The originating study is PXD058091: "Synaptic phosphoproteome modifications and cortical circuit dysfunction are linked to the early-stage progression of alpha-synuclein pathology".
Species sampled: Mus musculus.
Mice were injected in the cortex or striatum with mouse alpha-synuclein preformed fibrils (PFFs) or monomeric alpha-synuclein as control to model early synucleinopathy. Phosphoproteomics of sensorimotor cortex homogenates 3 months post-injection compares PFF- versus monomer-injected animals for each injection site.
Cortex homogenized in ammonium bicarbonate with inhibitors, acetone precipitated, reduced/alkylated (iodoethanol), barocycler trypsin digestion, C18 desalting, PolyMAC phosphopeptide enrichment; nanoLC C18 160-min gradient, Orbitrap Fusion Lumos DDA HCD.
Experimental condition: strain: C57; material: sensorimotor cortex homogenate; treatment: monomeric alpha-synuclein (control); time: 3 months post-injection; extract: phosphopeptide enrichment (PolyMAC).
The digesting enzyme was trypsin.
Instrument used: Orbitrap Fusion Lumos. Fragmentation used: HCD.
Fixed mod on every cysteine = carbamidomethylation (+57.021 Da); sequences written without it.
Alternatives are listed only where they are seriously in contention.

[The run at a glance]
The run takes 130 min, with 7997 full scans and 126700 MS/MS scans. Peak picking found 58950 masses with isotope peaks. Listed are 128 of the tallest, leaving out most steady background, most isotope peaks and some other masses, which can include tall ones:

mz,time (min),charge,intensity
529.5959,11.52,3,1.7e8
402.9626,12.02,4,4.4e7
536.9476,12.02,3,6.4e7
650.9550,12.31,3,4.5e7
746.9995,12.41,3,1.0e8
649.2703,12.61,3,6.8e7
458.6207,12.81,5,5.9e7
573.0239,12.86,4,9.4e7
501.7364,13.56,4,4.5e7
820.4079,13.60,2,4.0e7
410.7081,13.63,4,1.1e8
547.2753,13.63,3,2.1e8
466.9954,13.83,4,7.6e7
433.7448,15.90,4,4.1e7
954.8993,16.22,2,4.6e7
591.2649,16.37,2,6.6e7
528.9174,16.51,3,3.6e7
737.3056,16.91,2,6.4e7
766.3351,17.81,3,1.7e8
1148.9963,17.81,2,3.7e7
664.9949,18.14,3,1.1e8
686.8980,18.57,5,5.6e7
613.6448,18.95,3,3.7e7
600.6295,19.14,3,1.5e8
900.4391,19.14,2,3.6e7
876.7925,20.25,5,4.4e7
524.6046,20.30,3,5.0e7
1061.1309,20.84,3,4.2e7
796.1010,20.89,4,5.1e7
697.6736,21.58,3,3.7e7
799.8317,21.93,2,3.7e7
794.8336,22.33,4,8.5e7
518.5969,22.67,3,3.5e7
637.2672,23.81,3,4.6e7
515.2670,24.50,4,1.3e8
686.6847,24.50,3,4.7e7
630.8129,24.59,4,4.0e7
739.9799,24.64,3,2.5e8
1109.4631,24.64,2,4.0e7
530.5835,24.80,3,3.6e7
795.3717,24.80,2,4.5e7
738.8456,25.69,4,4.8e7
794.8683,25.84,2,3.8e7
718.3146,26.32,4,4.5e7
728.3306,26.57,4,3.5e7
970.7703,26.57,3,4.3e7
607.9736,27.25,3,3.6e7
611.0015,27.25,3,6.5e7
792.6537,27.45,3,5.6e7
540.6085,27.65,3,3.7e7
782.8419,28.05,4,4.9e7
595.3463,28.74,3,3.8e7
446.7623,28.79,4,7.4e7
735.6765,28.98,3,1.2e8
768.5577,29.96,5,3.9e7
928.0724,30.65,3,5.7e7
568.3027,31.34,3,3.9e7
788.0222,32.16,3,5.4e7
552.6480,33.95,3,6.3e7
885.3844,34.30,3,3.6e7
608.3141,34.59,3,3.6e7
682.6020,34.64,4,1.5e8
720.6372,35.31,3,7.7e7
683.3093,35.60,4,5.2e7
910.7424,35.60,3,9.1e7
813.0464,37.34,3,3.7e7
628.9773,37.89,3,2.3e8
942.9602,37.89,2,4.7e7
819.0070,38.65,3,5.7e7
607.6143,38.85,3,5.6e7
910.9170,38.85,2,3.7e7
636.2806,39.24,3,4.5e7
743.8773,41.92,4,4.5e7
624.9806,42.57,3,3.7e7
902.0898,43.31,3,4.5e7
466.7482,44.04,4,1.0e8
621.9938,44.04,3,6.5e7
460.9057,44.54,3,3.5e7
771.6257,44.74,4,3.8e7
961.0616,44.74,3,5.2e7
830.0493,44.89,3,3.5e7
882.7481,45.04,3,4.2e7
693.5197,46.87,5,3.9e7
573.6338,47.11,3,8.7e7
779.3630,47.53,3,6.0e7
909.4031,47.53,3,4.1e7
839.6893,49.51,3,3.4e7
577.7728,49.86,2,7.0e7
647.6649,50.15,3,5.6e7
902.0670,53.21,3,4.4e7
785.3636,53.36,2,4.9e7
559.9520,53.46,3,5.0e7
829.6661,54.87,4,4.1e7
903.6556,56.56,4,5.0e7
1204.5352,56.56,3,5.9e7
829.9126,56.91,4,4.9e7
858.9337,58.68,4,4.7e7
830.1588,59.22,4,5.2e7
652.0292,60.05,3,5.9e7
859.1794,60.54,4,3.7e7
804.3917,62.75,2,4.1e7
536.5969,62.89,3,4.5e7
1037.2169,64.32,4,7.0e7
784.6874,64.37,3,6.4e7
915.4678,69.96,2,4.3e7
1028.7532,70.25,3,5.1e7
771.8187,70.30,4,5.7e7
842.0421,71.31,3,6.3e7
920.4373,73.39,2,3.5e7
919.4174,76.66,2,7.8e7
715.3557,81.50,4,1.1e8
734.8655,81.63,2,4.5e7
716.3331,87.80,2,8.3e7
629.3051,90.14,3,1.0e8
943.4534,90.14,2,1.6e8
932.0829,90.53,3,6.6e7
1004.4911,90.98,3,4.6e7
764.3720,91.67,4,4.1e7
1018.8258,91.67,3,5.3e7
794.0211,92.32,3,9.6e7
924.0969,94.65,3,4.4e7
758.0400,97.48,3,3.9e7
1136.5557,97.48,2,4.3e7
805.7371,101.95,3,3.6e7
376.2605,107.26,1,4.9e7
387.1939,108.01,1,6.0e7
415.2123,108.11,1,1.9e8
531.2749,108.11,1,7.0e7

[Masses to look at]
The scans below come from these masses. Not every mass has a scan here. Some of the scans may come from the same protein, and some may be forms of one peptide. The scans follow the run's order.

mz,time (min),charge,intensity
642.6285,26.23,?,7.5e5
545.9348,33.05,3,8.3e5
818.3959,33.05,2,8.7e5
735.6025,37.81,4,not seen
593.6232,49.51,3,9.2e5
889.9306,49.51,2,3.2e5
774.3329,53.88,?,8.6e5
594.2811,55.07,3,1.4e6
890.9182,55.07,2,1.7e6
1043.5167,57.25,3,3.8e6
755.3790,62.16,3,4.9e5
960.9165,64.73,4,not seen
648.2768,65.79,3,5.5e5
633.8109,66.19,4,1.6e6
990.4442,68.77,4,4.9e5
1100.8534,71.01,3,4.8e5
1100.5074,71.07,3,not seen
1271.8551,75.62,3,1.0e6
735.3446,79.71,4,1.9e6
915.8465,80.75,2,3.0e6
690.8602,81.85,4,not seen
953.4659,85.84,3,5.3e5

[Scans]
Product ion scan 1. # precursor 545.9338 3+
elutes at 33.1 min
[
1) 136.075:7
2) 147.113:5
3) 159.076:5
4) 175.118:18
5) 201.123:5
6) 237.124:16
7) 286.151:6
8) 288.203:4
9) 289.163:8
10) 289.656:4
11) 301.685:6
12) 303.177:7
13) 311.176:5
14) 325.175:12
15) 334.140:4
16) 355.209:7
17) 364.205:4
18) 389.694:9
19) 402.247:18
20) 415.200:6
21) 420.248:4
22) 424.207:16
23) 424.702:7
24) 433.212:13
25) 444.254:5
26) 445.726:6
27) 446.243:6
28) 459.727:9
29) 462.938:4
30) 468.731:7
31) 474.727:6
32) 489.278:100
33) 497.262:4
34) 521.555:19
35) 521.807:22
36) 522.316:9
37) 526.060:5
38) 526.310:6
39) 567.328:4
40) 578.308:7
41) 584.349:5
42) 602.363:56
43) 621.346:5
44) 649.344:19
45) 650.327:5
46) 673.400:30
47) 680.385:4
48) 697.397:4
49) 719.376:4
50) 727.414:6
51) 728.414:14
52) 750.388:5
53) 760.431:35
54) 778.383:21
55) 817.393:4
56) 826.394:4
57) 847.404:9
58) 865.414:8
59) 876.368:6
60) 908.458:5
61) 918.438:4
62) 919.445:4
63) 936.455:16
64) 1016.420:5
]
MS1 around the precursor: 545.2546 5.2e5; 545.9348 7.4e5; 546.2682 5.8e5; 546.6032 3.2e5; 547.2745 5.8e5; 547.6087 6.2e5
Ranking:
1) TPRPGS[Phospho]AESALSVQR	90%
2) T[Phospho]PRPGSAESALSVQR	5%
From: Palmitoyltransferase ZDHHC8 (Zdhhc8, Q5Y5T5)
Fragment matches (top candidate): 159.076: int SA, 175.118: y1, 201.123: int LS, 286.151: y2-NH3, 289.656: b6-H3PO4++, 301.685: y5++, 303.177: y2, 325.175: b7-H3PO4++, 355.209: b3, 389.694: b8-H3PO4++, 402.247: y3, 433.212: b9-H3PO4++, 468.731: b10-H3PO4++, 489.278: y4, 578.308: b6-H3PO4, 584.349: y5-H2O, 602.363: y5, 649.344: b7-H3PO4, 673.400: y6, 760.431: y7, 778.383: b8-H3PO4, 865.414: b9-H3PO4, 876.368: b8, 936.455: b10-H3PO4, 1016.420: b10-H2O

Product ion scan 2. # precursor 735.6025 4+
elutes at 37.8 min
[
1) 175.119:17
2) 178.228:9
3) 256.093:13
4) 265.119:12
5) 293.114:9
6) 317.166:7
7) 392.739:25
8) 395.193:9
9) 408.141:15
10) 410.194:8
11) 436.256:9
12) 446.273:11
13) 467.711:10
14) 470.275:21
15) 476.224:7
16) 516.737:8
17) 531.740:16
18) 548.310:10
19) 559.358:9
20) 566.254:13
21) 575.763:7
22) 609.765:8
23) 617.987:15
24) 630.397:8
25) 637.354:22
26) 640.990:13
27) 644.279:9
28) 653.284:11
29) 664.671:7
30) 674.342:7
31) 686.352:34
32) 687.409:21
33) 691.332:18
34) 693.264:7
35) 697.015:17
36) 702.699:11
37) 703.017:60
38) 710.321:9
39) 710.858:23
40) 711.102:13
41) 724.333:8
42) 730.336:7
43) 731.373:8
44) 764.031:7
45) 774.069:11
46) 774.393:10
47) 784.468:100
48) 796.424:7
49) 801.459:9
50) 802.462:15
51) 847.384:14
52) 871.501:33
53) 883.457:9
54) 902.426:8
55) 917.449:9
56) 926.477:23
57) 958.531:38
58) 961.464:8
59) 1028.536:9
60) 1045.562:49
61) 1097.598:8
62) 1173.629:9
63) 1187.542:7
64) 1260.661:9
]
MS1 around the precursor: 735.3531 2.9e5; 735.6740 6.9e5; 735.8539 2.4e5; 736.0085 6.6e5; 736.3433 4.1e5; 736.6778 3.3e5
Ranking: none found

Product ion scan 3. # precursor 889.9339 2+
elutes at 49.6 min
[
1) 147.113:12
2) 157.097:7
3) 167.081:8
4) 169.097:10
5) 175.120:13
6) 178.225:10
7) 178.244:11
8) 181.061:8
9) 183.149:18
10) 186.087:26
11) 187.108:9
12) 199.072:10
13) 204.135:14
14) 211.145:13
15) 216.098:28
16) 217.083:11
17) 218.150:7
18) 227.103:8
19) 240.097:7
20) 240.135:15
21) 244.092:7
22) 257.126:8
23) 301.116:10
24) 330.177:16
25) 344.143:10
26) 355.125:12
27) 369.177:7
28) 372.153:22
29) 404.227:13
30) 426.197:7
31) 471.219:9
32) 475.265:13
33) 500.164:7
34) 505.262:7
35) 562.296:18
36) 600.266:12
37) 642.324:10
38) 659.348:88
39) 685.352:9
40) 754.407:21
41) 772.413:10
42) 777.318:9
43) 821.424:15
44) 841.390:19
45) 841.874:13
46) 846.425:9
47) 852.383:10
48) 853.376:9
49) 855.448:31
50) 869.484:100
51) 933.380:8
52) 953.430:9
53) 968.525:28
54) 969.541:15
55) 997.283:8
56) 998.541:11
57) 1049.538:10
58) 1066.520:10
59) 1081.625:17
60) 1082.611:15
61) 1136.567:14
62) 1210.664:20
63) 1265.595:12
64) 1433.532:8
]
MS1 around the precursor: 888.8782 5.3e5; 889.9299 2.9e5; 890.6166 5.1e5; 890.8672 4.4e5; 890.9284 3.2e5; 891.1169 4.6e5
Ranking:
1) ANADVEIITPRS[Phospho]PMGK	95%
From: Phospholipid phosphatase-related protein type 4 (Plppr4, Q7TME0)
Fragment matches: 147.113: y1, 186.087: b2, 187.108: y2-NH3, 204.135: y2, 240.097: b3-NH3, 257.126: b3, 301.116: int NAD, 355.125: b4-NH3, 372.153: b4, 471.219: b5, 600.266: b6, 754.407: y7-H3PO4, 852.383: y7, 855.448: y8-H3PO4, 953.430: y8, 968.525: y9-H3PO4, 1066.520: y9, 1081.625: y10-H3PO4, 1210.664: y11-H3PO4

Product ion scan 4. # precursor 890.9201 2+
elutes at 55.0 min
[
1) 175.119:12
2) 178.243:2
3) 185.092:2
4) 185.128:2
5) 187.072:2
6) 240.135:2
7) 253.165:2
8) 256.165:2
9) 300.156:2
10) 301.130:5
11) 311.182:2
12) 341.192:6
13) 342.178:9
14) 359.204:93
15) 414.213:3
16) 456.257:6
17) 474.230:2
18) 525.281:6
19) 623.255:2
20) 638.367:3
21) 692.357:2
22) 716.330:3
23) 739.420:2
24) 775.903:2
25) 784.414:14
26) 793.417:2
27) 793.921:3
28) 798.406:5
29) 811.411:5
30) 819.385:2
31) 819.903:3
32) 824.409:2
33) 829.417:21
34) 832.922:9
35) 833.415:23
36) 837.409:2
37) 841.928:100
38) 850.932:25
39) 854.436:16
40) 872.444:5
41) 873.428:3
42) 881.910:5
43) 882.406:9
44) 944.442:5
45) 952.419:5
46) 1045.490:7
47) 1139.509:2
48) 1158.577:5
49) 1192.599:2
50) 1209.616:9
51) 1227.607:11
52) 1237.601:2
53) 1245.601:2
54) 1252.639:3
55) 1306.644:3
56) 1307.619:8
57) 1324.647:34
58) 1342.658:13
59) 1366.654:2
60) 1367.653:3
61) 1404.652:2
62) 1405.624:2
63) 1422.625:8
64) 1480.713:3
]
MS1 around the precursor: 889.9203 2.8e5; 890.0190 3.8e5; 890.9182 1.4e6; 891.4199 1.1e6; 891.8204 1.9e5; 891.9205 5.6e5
Ranking:
1) DALRS[Phospho]LTDLNQDPSR	99%
From: Phospholipid phosphatase-related protein type 4 (Plppr4, Q7TME0)
Fragment matches: 175.119: y1, 185.092: int PS, 185.128: int AL, 187.072: b2, 300.156: b3, 341.192: y3-H2O, 342.178: y3-NH3, 359.204: y3, 456.257: b4, 474.230: y4, 525.281: b5-H3PO4, 623.255: b5, 638.367: b6-H3PO4, 692.357: y12-H3PO4++, 716.330: y6, 784.414: y14-H3PO4++, 811.411: y7-H2O, 819.385: b7-H2O, 829.417: y7, 841.928: precursor-H3PO4++, 854.436: b8-H3PO4, 881.910: precursor-H2O++, 882.406: precursor-NH3++, 944.442: y8, 952.419: b8, 1045.490: y9, 1158.577: y10, 1209.616: b11-H3PO4, 1227.607: y11-H3PO4, 1324.647: b12-H3PO4, 1422.625: b12

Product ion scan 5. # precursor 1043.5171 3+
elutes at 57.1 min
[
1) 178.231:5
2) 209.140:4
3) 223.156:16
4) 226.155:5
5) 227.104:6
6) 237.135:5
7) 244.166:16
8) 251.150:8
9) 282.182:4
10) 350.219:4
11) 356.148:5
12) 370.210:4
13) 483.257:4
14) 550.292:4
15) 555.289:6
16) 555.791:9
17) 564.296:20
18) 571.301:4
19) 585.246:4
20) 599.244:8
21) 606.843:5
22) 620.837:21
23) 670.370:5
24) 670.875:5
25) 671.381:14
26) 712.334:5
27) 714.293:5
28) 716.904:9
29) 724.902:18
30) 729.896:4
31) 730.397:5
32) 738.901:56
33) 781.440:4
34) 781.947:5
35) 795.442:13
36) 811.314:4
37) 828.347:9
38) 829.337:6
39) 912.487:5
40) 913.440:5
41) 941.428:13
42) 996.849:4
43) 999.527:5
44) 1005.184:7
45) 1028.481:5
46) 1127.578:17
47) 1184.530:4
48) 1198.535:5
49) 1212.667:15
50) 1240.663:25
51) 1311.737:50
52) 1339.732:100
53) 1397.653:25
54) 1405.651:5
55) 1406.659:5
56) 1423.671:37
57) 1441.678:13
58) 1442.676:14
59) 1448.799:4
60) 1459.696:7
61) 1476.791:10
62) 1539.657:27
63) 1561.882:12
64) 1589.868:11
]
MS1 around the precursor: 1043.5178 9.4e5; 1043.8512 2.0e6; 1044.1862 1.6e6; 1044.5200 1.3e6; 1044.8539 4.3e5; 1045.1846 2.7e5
Ranking:
1) VSIQSRPGSSQLVHIPEETQENISTS[Phospho]PK	75%
2) VSIQSRPGSSQLVHIPEETQENIS[Phospho]TSPK	10%
3) VSIQSRPGSSQLVHIPEETQENIST[Phospho]SPK	5%
From: Phospholipid phosphatase-related protein type 4 (Plppr4, Q7TME0)
Fragment matches (top candidate): 209.140: int VH-CO, 223.156: int HI-CO, 226.155: y2-H2O, 227.104: int PE, 237.135: int VH, 244.166: y2, 251.150: int HI, 282.182: b3-H2O, 350.219: int LVH, 356.148: int PEE, 555.289: b11-H2O++, 564.296: b11++, 599.244: y5, 620.837: b12++, 670.370: b13++, 670.875: b13++ iso1, 671.381: b6, 712.334: y6, 714.293: int PEETQE, 729.896: b14-H2O++, 730.397: b14-H2O++ iso1, 738.901: b14++, 795.442: b15++, 912.487: b9, 999.527: b10, 1127.578: b11, 1184.530: y10, 1212.667: a12, 1240.663: b12, 1311.737: a13, 1339.732: b13, 1406.659: y25-NH3++, 1441.678: y13-H3PO4, 1442.676: y13-H3PO4 iso1, 1448.799: a14, 1476.791: b14, 1539.657: y13, 1561.882: a15, 1589.868: b15

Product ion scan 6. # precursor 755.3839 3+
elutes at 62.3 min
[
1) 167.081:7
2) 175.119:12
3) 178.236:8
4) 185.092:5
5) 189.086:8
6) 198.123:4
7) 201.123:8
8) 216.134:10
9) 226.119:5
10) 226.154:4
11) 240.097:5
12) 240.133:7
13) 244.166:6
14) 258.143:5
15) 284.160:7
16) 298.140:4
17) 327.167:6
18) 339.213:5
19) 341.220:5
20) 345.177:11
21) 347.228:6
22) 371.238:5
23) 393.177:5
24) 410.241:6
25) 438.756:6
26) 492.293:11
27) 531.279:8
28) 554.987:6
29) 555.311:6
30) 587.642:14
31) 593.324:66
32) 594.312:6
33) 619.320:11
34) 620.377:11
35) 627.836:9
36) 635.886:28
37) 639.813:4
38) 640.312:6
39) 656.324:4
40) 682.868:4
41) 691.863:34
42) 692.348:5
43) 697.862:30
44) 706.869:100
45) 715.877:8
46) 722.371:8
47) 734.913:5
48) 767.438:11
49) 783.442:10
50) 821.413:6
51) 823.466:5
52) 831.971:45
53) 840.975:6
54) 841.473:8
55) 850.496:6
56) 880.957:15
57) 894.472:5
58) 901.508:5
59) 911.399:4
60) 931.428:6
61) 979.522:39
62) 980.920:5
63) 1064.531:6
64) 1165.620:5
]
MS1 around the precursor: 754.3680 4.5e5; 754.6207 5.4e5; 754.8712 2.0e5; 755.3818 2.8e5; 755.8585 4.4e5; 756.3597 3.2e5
Ranking:
1) TSISDPPES[Phospho]PPLLPPREPVR	90%
From: Son of sevenless homolog 1 (Sos1, Q62245)
Fragment matches: 175.119: y1, 189.086: b2, 284.160: b3-H2O, 371.238: y3, 635.886: y11++, 734.913: y13-H3PO4++, 783.442: y14-H3PO4++, 831.971: y15-H3PO4++, 850.496: y7, 880.957: y15++

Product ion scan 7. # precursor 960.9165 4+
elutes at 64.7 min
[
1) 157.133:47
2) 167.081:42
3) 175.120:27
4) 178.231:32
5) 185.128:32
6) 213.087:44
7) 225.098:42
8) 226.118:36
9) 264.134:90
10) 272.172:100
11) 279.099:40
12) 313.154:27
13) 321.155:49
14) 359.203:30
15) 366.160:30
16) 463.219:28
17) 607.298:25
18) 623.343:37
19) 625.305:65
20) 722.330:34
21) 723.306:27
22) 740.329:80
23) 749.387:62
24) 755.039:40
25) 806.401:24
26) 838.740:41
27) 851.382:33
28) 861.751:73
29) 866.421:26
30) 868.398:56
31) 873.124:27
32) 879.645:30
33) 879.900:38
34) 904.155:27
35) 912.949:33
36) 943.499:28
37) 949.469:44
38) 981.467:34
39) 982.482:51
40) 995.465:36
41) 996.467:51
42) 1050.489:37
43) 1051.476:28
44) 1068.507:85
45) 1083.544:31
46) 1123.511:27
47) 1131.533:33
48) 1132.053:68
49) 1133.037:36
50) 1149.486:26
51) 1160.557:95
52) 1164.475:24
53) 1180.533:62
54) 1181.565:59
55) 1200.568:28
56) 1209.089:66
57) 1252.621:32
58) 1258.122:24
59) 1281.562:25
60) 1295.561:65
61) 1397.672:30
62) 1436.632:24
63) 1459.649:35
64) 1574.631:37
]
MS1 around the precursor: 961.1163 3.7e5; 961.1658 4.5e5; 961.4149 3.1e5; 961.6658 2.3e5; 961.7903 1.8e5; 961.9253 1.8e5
Ranking:
1) MPHSAS[Phospho]FPDVDTTSNYHAQDYGSALSLQDHESPR	50%
2) MPHS[Phospho]ASFPDVDTTSNYHAQDYGSALSLQDHESPR	30%
From: Sorbin and SH3 domain-containing protein 2 (Sorbs2, Q3UTJ2), if the peptide is right
Fragment matches (top candidate): 175.120: y1, 272.172: y2, 313.154: y5++, 359.203: y3, 366.160: b3, 607.298: y5-H2O, 625.305: y5, 722.330: y6-H2O, 723.306: y6-NH3, 740.329: y6, 868.398: y7, 981.467: y8, 1050.489: y9-H2O, 1051.476: b10-H3PO4, 1068.507: y9, 1252.621: y11

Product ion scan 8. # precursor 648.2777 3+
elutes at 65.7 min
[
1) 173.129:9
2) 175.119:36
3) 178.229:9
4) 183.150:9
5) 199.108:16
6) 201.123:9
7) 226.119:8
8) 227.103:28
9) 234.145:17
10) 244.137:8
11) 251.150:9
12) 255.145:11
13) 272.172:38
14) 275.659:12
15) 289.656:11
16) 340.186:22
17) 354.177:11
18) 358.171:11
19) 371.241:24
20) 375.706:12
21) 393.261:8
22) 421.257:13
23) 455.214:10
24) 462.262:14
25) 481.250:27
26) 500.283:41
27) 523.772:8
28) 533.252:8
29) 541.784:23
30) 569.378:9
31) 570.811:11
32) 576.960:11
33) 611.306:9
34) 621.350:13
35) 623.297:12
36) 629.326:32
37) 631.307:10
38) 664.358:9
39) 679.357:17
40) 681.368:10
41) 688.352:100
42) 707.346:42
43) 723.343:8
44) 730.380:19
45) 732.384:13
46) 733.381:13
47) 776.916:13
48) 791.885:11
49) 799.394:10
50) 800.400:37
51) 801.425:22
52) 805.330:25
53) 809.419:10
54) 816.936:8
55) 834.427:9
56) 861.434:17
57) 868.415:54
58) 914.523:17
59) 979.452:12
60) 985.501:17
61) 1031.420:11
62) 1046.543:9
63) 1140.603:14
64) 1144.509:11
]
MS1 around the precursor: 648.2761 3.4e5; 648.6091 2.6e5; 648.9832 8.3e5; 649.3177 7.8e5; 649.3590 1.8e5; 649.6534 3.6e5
Ranking:
1) GLLHGWS[Phospho]QSS[Phospho]TEEVPR	45%
2) GLLHGWSQS[Phospho]S[Phospho]TEEVPR	35%
3) GLLHGWS[Phospho]QS[Phospho]STEEVPR	15%
From: Sorbin and SH3 domain-containing protein 2 (Sorbs2, Q3UTJ2)
Fragment matches (top candidate): 175.119: y1, 255.145: y2-NH3, 272.172: y2, 371.241: y3, 393.261: a4, 421.257: b4, 455.214: int EEVP, 500.283: y4, 629.326: y5, 664.358: b6, 730.380: y6, 733.381: b7-H3PO4, 799.394: y7-H3PO4, 861.434: b8-H3PO4

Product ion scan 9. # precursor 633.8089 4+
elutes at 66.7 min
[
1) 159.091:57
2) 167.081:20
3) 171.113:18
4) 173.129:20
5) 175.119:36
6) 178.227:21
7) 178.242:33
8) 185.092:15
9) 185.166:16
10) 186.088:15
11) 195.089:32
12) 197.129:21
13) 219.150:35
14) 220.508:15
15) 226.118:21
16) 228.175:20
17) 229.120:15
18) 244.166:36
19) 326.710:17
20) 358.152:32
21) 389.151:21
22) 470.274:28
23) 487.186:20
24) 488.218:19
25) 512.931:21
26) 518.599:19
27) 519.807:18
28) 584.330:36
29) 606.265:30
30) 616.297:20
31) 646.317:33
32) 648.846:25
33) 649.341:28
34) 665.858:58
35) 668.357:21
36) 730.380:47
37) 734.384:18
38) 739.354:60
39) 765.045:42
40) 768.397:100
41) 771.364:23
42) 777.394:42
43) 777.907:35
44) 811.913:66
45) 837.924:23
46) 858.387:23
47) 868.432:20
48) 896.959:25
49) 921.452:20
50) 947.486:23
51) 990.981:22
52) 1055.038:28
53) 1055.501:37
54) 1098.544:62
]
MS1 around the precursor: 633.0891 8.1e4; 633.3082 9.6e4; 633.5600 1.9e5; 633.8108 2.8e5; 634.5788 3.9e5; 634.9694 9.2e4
Ranking:
1) GLLHGWSQSS[Phospho]TEEVPRDVVPTR isolated at M+2	35%
2) GLLHGWSQS[Phospho]STEEVPRDVVPTR isolated at M+2	30%
3) GLLHGWSQSST[Phospho]EEVPRDVVPTR isolated at M+2	20%
4) GLLHGWS[Phospho]QSSTEEVPRDVVPTR isolated at M+2	5%
From: Sorbin and SH3 domain-containing protein 2 (Sorbs2, Q3UTJ2)
Fragment matches (top candidate): 159.091: imm(W), 171.113: b2, 175.119: y1, 470.274: y8++, 519.807: y9++, 584.330: y10++, 648.846: y11++

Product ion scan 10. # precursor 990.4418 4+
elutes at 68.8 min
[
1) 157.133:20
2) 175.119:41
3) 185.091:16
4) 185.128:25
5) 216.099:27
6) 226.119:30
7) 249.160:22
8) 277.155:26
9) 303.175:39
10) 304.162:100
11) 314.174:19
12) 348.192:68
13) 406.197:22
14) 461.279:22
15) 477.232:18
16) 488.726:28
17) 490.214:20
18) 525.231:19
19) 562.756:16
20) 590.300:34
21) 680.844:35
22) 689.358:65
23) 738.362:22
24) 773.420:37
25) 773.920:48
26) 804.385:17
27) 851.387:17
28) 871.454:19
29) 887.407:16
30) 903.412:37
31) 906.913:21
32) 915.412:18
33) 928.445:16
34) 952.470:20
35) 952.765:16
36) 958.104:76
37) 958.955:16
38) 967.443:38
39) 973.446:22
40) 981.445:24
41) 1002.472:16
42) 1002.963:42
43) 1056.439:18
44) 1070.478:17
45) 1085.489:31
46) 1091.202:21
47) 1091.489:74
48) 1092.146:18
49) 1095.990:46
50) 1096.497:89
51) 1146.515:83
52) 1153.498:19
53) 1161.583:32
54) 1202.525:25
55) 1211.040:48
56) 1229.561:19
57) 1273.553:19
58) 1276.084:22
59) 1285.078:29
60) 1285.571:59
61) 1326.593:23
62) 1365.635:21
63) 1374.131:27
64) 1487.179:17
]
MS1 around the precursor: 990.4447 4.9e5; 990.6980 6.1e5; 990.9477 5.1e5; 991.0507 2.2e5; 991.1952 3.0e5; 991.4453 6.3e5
Ranking:
1) ALYLEPSDGVS[Phospho]PTQETGEAQSQDDERSALDVASEQR	50%
2) ALYLEPS[Phospho]DGVSPTQETGEAQSQDDERSALDVASEQR	40%
From: Myotubularin-related protein 5 (Sbf1, Q6ZPE2)
Fragment matches (top candidate): 157.133: a2, 175.119: y1, 185.128: b2, 303.175: y2, 348.192: b3, 406.197: int YLE, 461.279: b4, 680.844: y12++, 689.358: y6, 738.362: y13++, 804.385: y7, 851.387: y15-NH3++, 903.412: y16++, 928.445: b9-H2O, 967.443: y17++, 1002.963: y18++, 1095.990: y20++, 1096.497: y20++ iso1, 1146.515: y21++, 1202.525: y22-NH3++, 1211.040: y22++, 1374.131: y25++

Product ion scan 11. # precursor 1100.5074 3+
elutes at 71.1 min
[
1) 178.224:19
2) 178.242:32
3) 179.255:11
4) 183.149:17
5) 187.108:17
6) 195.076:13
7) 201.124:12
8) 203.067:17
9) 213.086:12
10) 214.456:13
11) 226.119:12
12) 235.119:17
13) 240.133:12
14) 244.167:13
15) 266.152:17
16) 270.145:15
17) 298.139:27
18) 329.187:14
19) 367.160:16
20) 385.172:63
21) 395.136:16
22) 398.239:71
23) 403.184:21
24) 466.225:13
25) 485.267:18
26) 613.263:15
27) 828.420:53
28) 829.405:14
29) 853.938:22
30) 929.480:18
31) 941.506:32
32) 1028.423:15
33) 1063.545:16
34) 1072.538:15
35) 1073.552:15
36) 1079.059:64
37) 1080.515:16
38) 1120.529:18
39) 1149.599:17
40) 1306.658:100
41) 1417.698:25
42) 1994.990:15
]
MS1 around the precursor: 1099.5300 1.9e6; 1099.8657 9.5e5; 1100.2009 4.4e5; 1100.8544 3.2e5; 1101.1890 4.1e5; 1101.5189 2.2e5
Ranking:
1) DSLSVSSNDAS[Phospho]PPASVASLQPHMIGAQSSPGPK	55%
2) DSLSVSS[Phospho]NDASPPASVASLQPHMIGAQSSPGPK	20%
3) DSLSVS[Phospho]SNDASPPASVASLQPHMIGAQSSPGPK	10%
From: Triple functional domain protein (Trio, Q0KL02)
Fragment matches (top candidate): 187.108: int SV, 201.124: int SL, 203.067: b2, 226.119: int QP, 235.119: int PH, 244.167: y2, 266.152: int PPA, 298.139: b3-H2O, 385.172: b4-H2O, 398.239: y4, 403.184: b4, 485.267: y5, 828.420: y9, 941.506: y10, 1072.538: y11, 1079.059: y22++, 1306.658: y13, 1417.698: y14-NH3

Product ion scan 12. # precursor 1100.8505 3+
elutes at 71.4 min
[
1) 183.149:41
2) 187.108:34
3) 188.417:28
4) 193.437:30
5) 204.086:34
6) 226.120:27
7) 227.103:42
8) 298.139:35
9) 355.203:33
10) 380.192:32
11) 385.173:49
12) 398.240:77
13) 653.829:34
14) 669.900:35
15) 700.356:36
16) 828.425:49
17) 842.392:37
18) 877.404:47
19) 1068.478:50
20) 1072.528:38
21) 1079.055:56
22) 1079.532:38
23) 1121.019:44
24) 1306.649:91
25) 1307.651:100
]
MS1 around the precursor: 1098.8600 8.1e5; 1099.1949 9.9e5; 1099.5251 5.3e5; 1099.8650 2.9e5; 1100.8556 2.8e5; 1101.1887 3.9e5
Ranking:
1) DSLSVSSNDAS[Phospho]PPASVASLQPHMIGAQSSPGPK isolated at M+1	35%
2) DSLSVSS[Phospho]NDASPPASVASLQPHMIGAQSSPGPK isolated at M+1	5%
3) DSLSVS[Phospho]SNDASPPASVASLQPHMIGAQSSPGPK isolated at M+1	5%
4) DSLS[Phospho]VSSNDASPPASVASLQPHMIGAQSSPGPK isolated at M+1	5%
From: Triple functional domain protein (Trio, Q0KL02), if the peptide is right
Fragment matches (top candidate): 187.108: int SV, 226.120: int QP, 298.139: b3-H2O, 385.173: b4-H2O, 398.240: y4, 653.829: y13++, 700.356: y7, 828.425: y9, 1072.528: y11, 1079.055: y22++, 1306.649: y13, 1307.651: y13 iso1

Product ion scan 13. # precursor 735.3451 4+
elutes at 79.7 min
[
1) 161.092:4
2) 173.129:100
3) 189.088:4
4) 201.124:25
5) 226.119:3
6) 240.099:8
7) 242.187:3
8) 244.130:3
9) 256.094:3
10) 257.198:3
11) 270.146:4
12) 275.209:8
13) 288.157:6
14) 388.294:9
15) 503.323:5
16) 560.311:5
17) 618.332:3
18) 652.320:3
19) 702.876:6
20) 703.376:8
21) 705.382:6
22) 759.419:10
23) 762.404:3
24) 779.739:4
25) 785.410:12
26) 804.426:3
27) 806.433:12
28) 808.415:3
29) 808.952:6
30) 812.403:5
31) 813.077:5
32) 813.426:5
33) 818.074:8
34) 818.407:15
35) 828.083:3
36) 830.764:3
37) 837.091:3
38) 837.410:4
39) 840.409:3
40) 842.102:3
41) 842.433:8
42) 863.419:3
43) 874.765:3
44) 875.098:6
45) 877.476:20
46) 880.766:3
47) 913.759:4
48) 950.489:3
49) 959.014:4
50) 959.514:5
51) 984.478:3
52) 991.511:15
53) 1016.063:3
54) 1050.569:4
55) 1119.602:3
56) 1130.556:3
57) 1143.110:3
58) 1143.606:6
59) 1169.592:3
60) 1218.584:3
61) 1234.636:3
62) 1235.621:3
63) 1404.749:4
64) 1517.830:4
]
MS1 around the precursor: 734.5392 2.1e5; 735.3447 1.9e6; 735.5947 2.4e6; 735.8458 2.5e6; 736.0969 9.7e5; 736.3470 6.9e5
Ranking:
1) SLSTS[Phospho]GES[Phospho]LYHVLGLDKNATSDDIKK	45%
2) SLST[Phospho]SGES[Phospho]LYHVLGLDKNATSDDIKK	25%
3) SLST[Phospho]S[Phospho]GESLYHVLGLDKNATSDDIKK	10%
4) SLS[Phospho]TSGES[Phospho]LYHVLGLDKNATSDDIKK	10%
From: DnaJ homolog subfamily C member 5 (Dnajc5, P60904)
Fragment matches (top candidate): 161.092: int ST-CO, 173.129: a2, 189.088: int ST, 201.124: b2, 242.187: int IK, 244.130: int DK, 257.198: y2-H2O, 270.146: b3-H2O, 275.209: y2, 288.157: b3, 388.294: y3, 503.323: y4, 560.311: y10++, 702.876: y13++, 703.376: y13++ iso1, 705.382: y6, 759.419: y14++, 806.433: y7, 808.952: y15++, 877.476: y8, 959.014: y17++, 959.514: y17++ iso1, 991.511: y9, 1119.602: y10, 1143.110: y21-H3PO4++, 1143.606: y21-H3PO4++ iso1, 1234.636: y11, 1404.749: y13, 1517.830: y14

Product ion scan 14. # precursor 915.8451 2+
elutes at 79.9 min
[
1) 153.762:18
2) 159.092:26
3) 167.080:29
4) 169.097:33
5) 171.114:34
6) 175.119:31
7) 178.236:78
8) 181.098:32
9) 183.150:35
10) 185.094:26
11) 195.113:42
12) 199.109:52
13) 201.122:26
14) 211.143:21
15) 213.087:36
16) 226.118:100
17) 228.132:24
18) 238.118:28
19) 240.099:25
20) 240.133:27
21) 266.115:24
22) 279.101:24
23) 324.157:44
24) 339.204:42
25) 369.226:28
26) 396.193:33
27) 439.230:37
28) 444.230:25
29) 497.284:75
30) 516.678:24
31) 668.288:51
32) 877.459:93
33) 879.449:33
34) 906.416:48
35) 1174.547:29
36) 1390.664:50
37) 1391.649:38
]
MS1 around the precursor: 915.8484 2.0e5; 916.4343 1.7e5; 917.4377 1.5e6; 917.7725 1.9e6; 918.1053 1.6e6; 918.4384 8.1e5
Ranking: not identified

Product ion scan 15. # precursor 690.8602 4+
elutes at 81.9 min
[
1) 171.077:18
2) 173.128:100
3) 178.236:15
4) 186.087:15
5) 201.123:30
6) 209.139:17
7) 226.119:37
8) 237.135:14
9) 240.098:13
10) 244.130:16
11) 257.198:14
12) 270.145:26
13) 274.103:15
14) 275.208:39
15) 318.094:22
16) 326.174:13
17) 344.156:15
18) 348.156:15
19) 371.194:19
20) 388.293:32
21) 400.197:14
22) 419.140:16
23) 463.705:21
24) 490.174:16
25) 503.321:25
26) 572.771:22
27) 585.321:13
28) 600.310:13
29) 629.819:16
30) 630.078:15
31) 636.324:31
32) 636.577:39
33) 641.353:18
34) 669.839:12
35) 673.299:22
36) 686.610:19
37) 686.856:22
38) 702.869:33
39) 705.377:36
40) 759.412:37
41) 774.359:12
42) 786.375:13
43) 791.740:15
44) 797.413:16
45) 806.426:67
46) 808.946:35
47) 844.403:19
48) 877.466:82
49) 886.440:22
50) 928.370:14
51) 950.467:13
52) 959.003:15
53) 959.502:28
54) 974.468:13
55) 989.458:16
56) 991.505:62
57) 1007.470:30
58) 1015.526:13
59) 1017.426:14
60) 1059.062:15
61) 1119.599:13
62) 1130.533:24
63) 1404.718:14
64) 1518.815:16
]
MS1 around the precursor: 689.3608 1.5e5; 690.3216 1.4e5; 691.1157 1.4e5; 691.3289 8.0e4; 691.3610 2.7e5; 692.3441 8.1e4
Ranking:
1) SLSTS[Dehydrated]GESLYHVLGLDKNATSDDIKK	35%
2) SLS[Dehydrated]TSGESLYHVLGLDKNATSDDIKK	20%
3) SLST[Dehydrated]SGESLYHVLGLDKNATSDDIKK	15%
4) SLSTSGES[Dehydrated]LYHVLGLDKNATSDDIKK	5%
From: DnaJ homolog subfamily C member 5 (Dnajc5, P60904)
Fragment matches (top candidate): 171.077: int TS[Dehydrated], 173.128: a2, 186.087: int NA, 201.123: b2, 209.139: int HV-CO, 237.135: int HV, 244.130: int DK, 257.198: y2-H2O, 270.145: b3-H2O, 274.103: int GES, 275.208: y2, 318.094: int SDD, 371.194: b4-H2O, 388.293: y3, 400.197: int YHV, 419.140: int TSDD, 503.321: y4, 572.771: b11++, 585.321: y16+++, 669.839: b13-H2O++, 686.610: precursor-NH3++++, 686.856: precursor-NH3++++ iso1, 702.869: y13++, 705.377: y6, 759.412: y14++, 806.426: y7, 808.946: y15++, 844.403: b9, 877.466: y8, 959.003: y17++, 959.502: y17++ iso1, 974.468: y9-NH3, 989.458: b10-H2O, 991.505: y9, 1007.470: b10, 1059.062: y19++, 1119.599: y10, 1404.718: y13

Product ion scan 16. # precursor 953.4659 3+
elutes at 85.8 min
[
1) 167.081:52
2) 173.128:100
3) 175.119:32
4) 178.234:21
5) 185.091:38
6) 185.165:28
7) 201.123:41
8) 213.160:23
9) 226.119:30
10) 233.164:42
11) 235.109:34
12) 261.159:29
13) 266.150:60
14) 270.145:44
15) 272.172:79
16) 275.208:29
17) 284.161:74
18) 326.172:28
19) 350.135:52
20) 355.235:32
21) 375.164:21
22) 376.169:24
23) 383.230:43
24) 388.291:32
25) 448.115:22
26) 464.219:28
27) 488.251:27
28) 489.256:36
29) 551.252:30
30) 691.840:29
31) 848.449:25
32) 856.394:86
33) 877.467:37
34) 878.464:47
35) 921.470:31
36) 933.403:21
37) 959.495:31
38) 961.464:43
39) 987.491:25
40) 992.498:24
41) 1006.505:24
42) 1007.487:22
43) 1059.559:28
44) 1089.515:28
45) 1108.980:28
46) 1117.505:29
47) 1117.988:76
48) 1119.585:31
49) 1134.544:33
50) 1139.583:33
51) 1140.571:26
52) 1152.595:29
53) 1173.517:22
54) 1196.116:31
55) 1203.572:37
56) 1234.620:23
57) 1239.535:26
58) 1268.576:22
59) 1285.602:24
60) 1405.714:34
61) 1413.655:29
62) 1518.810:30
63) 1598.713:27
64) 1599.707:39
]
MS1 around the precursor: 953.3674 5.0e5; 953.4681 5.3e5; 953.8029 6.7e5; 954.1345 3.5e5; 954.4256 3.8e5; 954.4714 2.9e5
Ranking:
1) SLS[Phospho]TSGESLYHVLGLDKNATSDDIKK	30%
2) SLSTSGESLY[Phospho]HVLGLDKNATSDDIKK	20%
3) SLSTS[Phospho]GESLYHVLGLDKNATSDDIKK	15%
4) SLST[Phospho]SGESLYHVLGLDKNATSDDIKK	10%
From: DnaJ homolog subfamily C member 5 (Dnajc5, P60904), if the peptide is right
Fragment matches (top candidate): 173.128: a2, 201.123: b2, 270.145: b3-H3PO4, 275.208: y2, 388.291: y3, 877.467: y8, 1119.585: y10, 1234.620: y11

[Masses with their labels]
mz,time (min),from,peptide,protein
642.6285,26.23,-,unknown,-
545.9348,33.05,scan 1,TPRPGS[Phospho]AESALSVQR (site uncertain),Zdhhc8
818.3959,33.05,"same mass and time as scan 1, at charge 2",TPRPGS[Phospho]AESALSVQR (site uncertain),Zdhhc8
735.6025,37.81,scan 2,unknown,-
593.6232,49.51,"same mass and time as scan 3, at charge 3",ANADVEIITPRS[Phospho]PMGK,Plppr4
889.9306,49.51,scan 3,ANADVEIITPRS[Phospho]PMGK,Plppr4
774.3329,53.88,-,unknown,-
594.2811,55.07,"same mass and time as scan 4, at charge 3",DALRS[Phospho]LTDLNQDPSR,Plppr4
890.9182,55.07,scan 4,DALRS[Phospho]LTDLNQDPSR,Plppr4
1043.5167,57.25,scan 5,VSIQSRPGSSQLVHIPEETQENISTS[Phospho]PK (site uncertain),Plppr4
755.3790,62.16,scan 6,TSISDPPES[Phospho]PPLLPPREPVR,Sos1
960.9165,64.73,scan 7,MPHSAS[Phospho]FPDVDTTSNYHAQDYGSALSLQDHESPR (uncertain),"Sorbs2, if the peptide is right"
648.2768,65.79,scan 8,GLLHGWS[Phospho]QSS[Phospho]TEEVPR (site uncertain),Sorbs2
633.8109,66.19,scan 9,GLLHGWSQSS[Phospho]TEEVPRDVVPTR isolated at M+2 (site uncertain),Sorbs2
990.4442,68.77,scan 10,ALYLEPSDGVS[Phospho]PTQETGEAQSQDDERSALDVASEQR (site uncertain),Sbf1
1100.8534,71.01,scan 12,DSLSVSSNDAS[Phospho]PPASVASLQPHMIGAQSSPGPK isolated at M+1 (only a guess),"Trio, if the peptide is right"
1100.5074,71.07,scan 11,DSLSVSSNDAS[Phospho]PPASVASLQPHMIGAQSSPGPK (site uncertain),Trio
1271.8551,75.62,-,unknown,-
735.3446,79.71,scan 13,SLSTS[Phospho]GES[Phospho]LYHVLGLDKNATSDDIKK (site uncertain),Dnajc5
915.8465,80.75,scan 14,unknown,-
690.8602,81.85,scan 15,SLSTS[Dehydrated]GESLYHVLGLDKNATSDDIKK (site uncertain),Dnajc5
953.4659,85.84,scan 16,SLS[Phospho]TSGESLYHVLGLDKNATSDDIKK (only a guess),"Dnajc5, if the peptide is right"

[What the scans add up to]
- Scans 3, 4 and 5: 3 peptides of Phospholipid phosphatase-related protein type 4 (Plppr4, Q7TME0). These scans cover residues 343-357, 393-408 and 524-551 of its 766 residues.
- Scans 8 and 9: 2 peptides of Sorbin and SH3 domain-containing protein 2 (Sorbs2, Q3UTJ2). These scans cover residues 568-589 of its 1180 residues. Scan 7 may belong here too.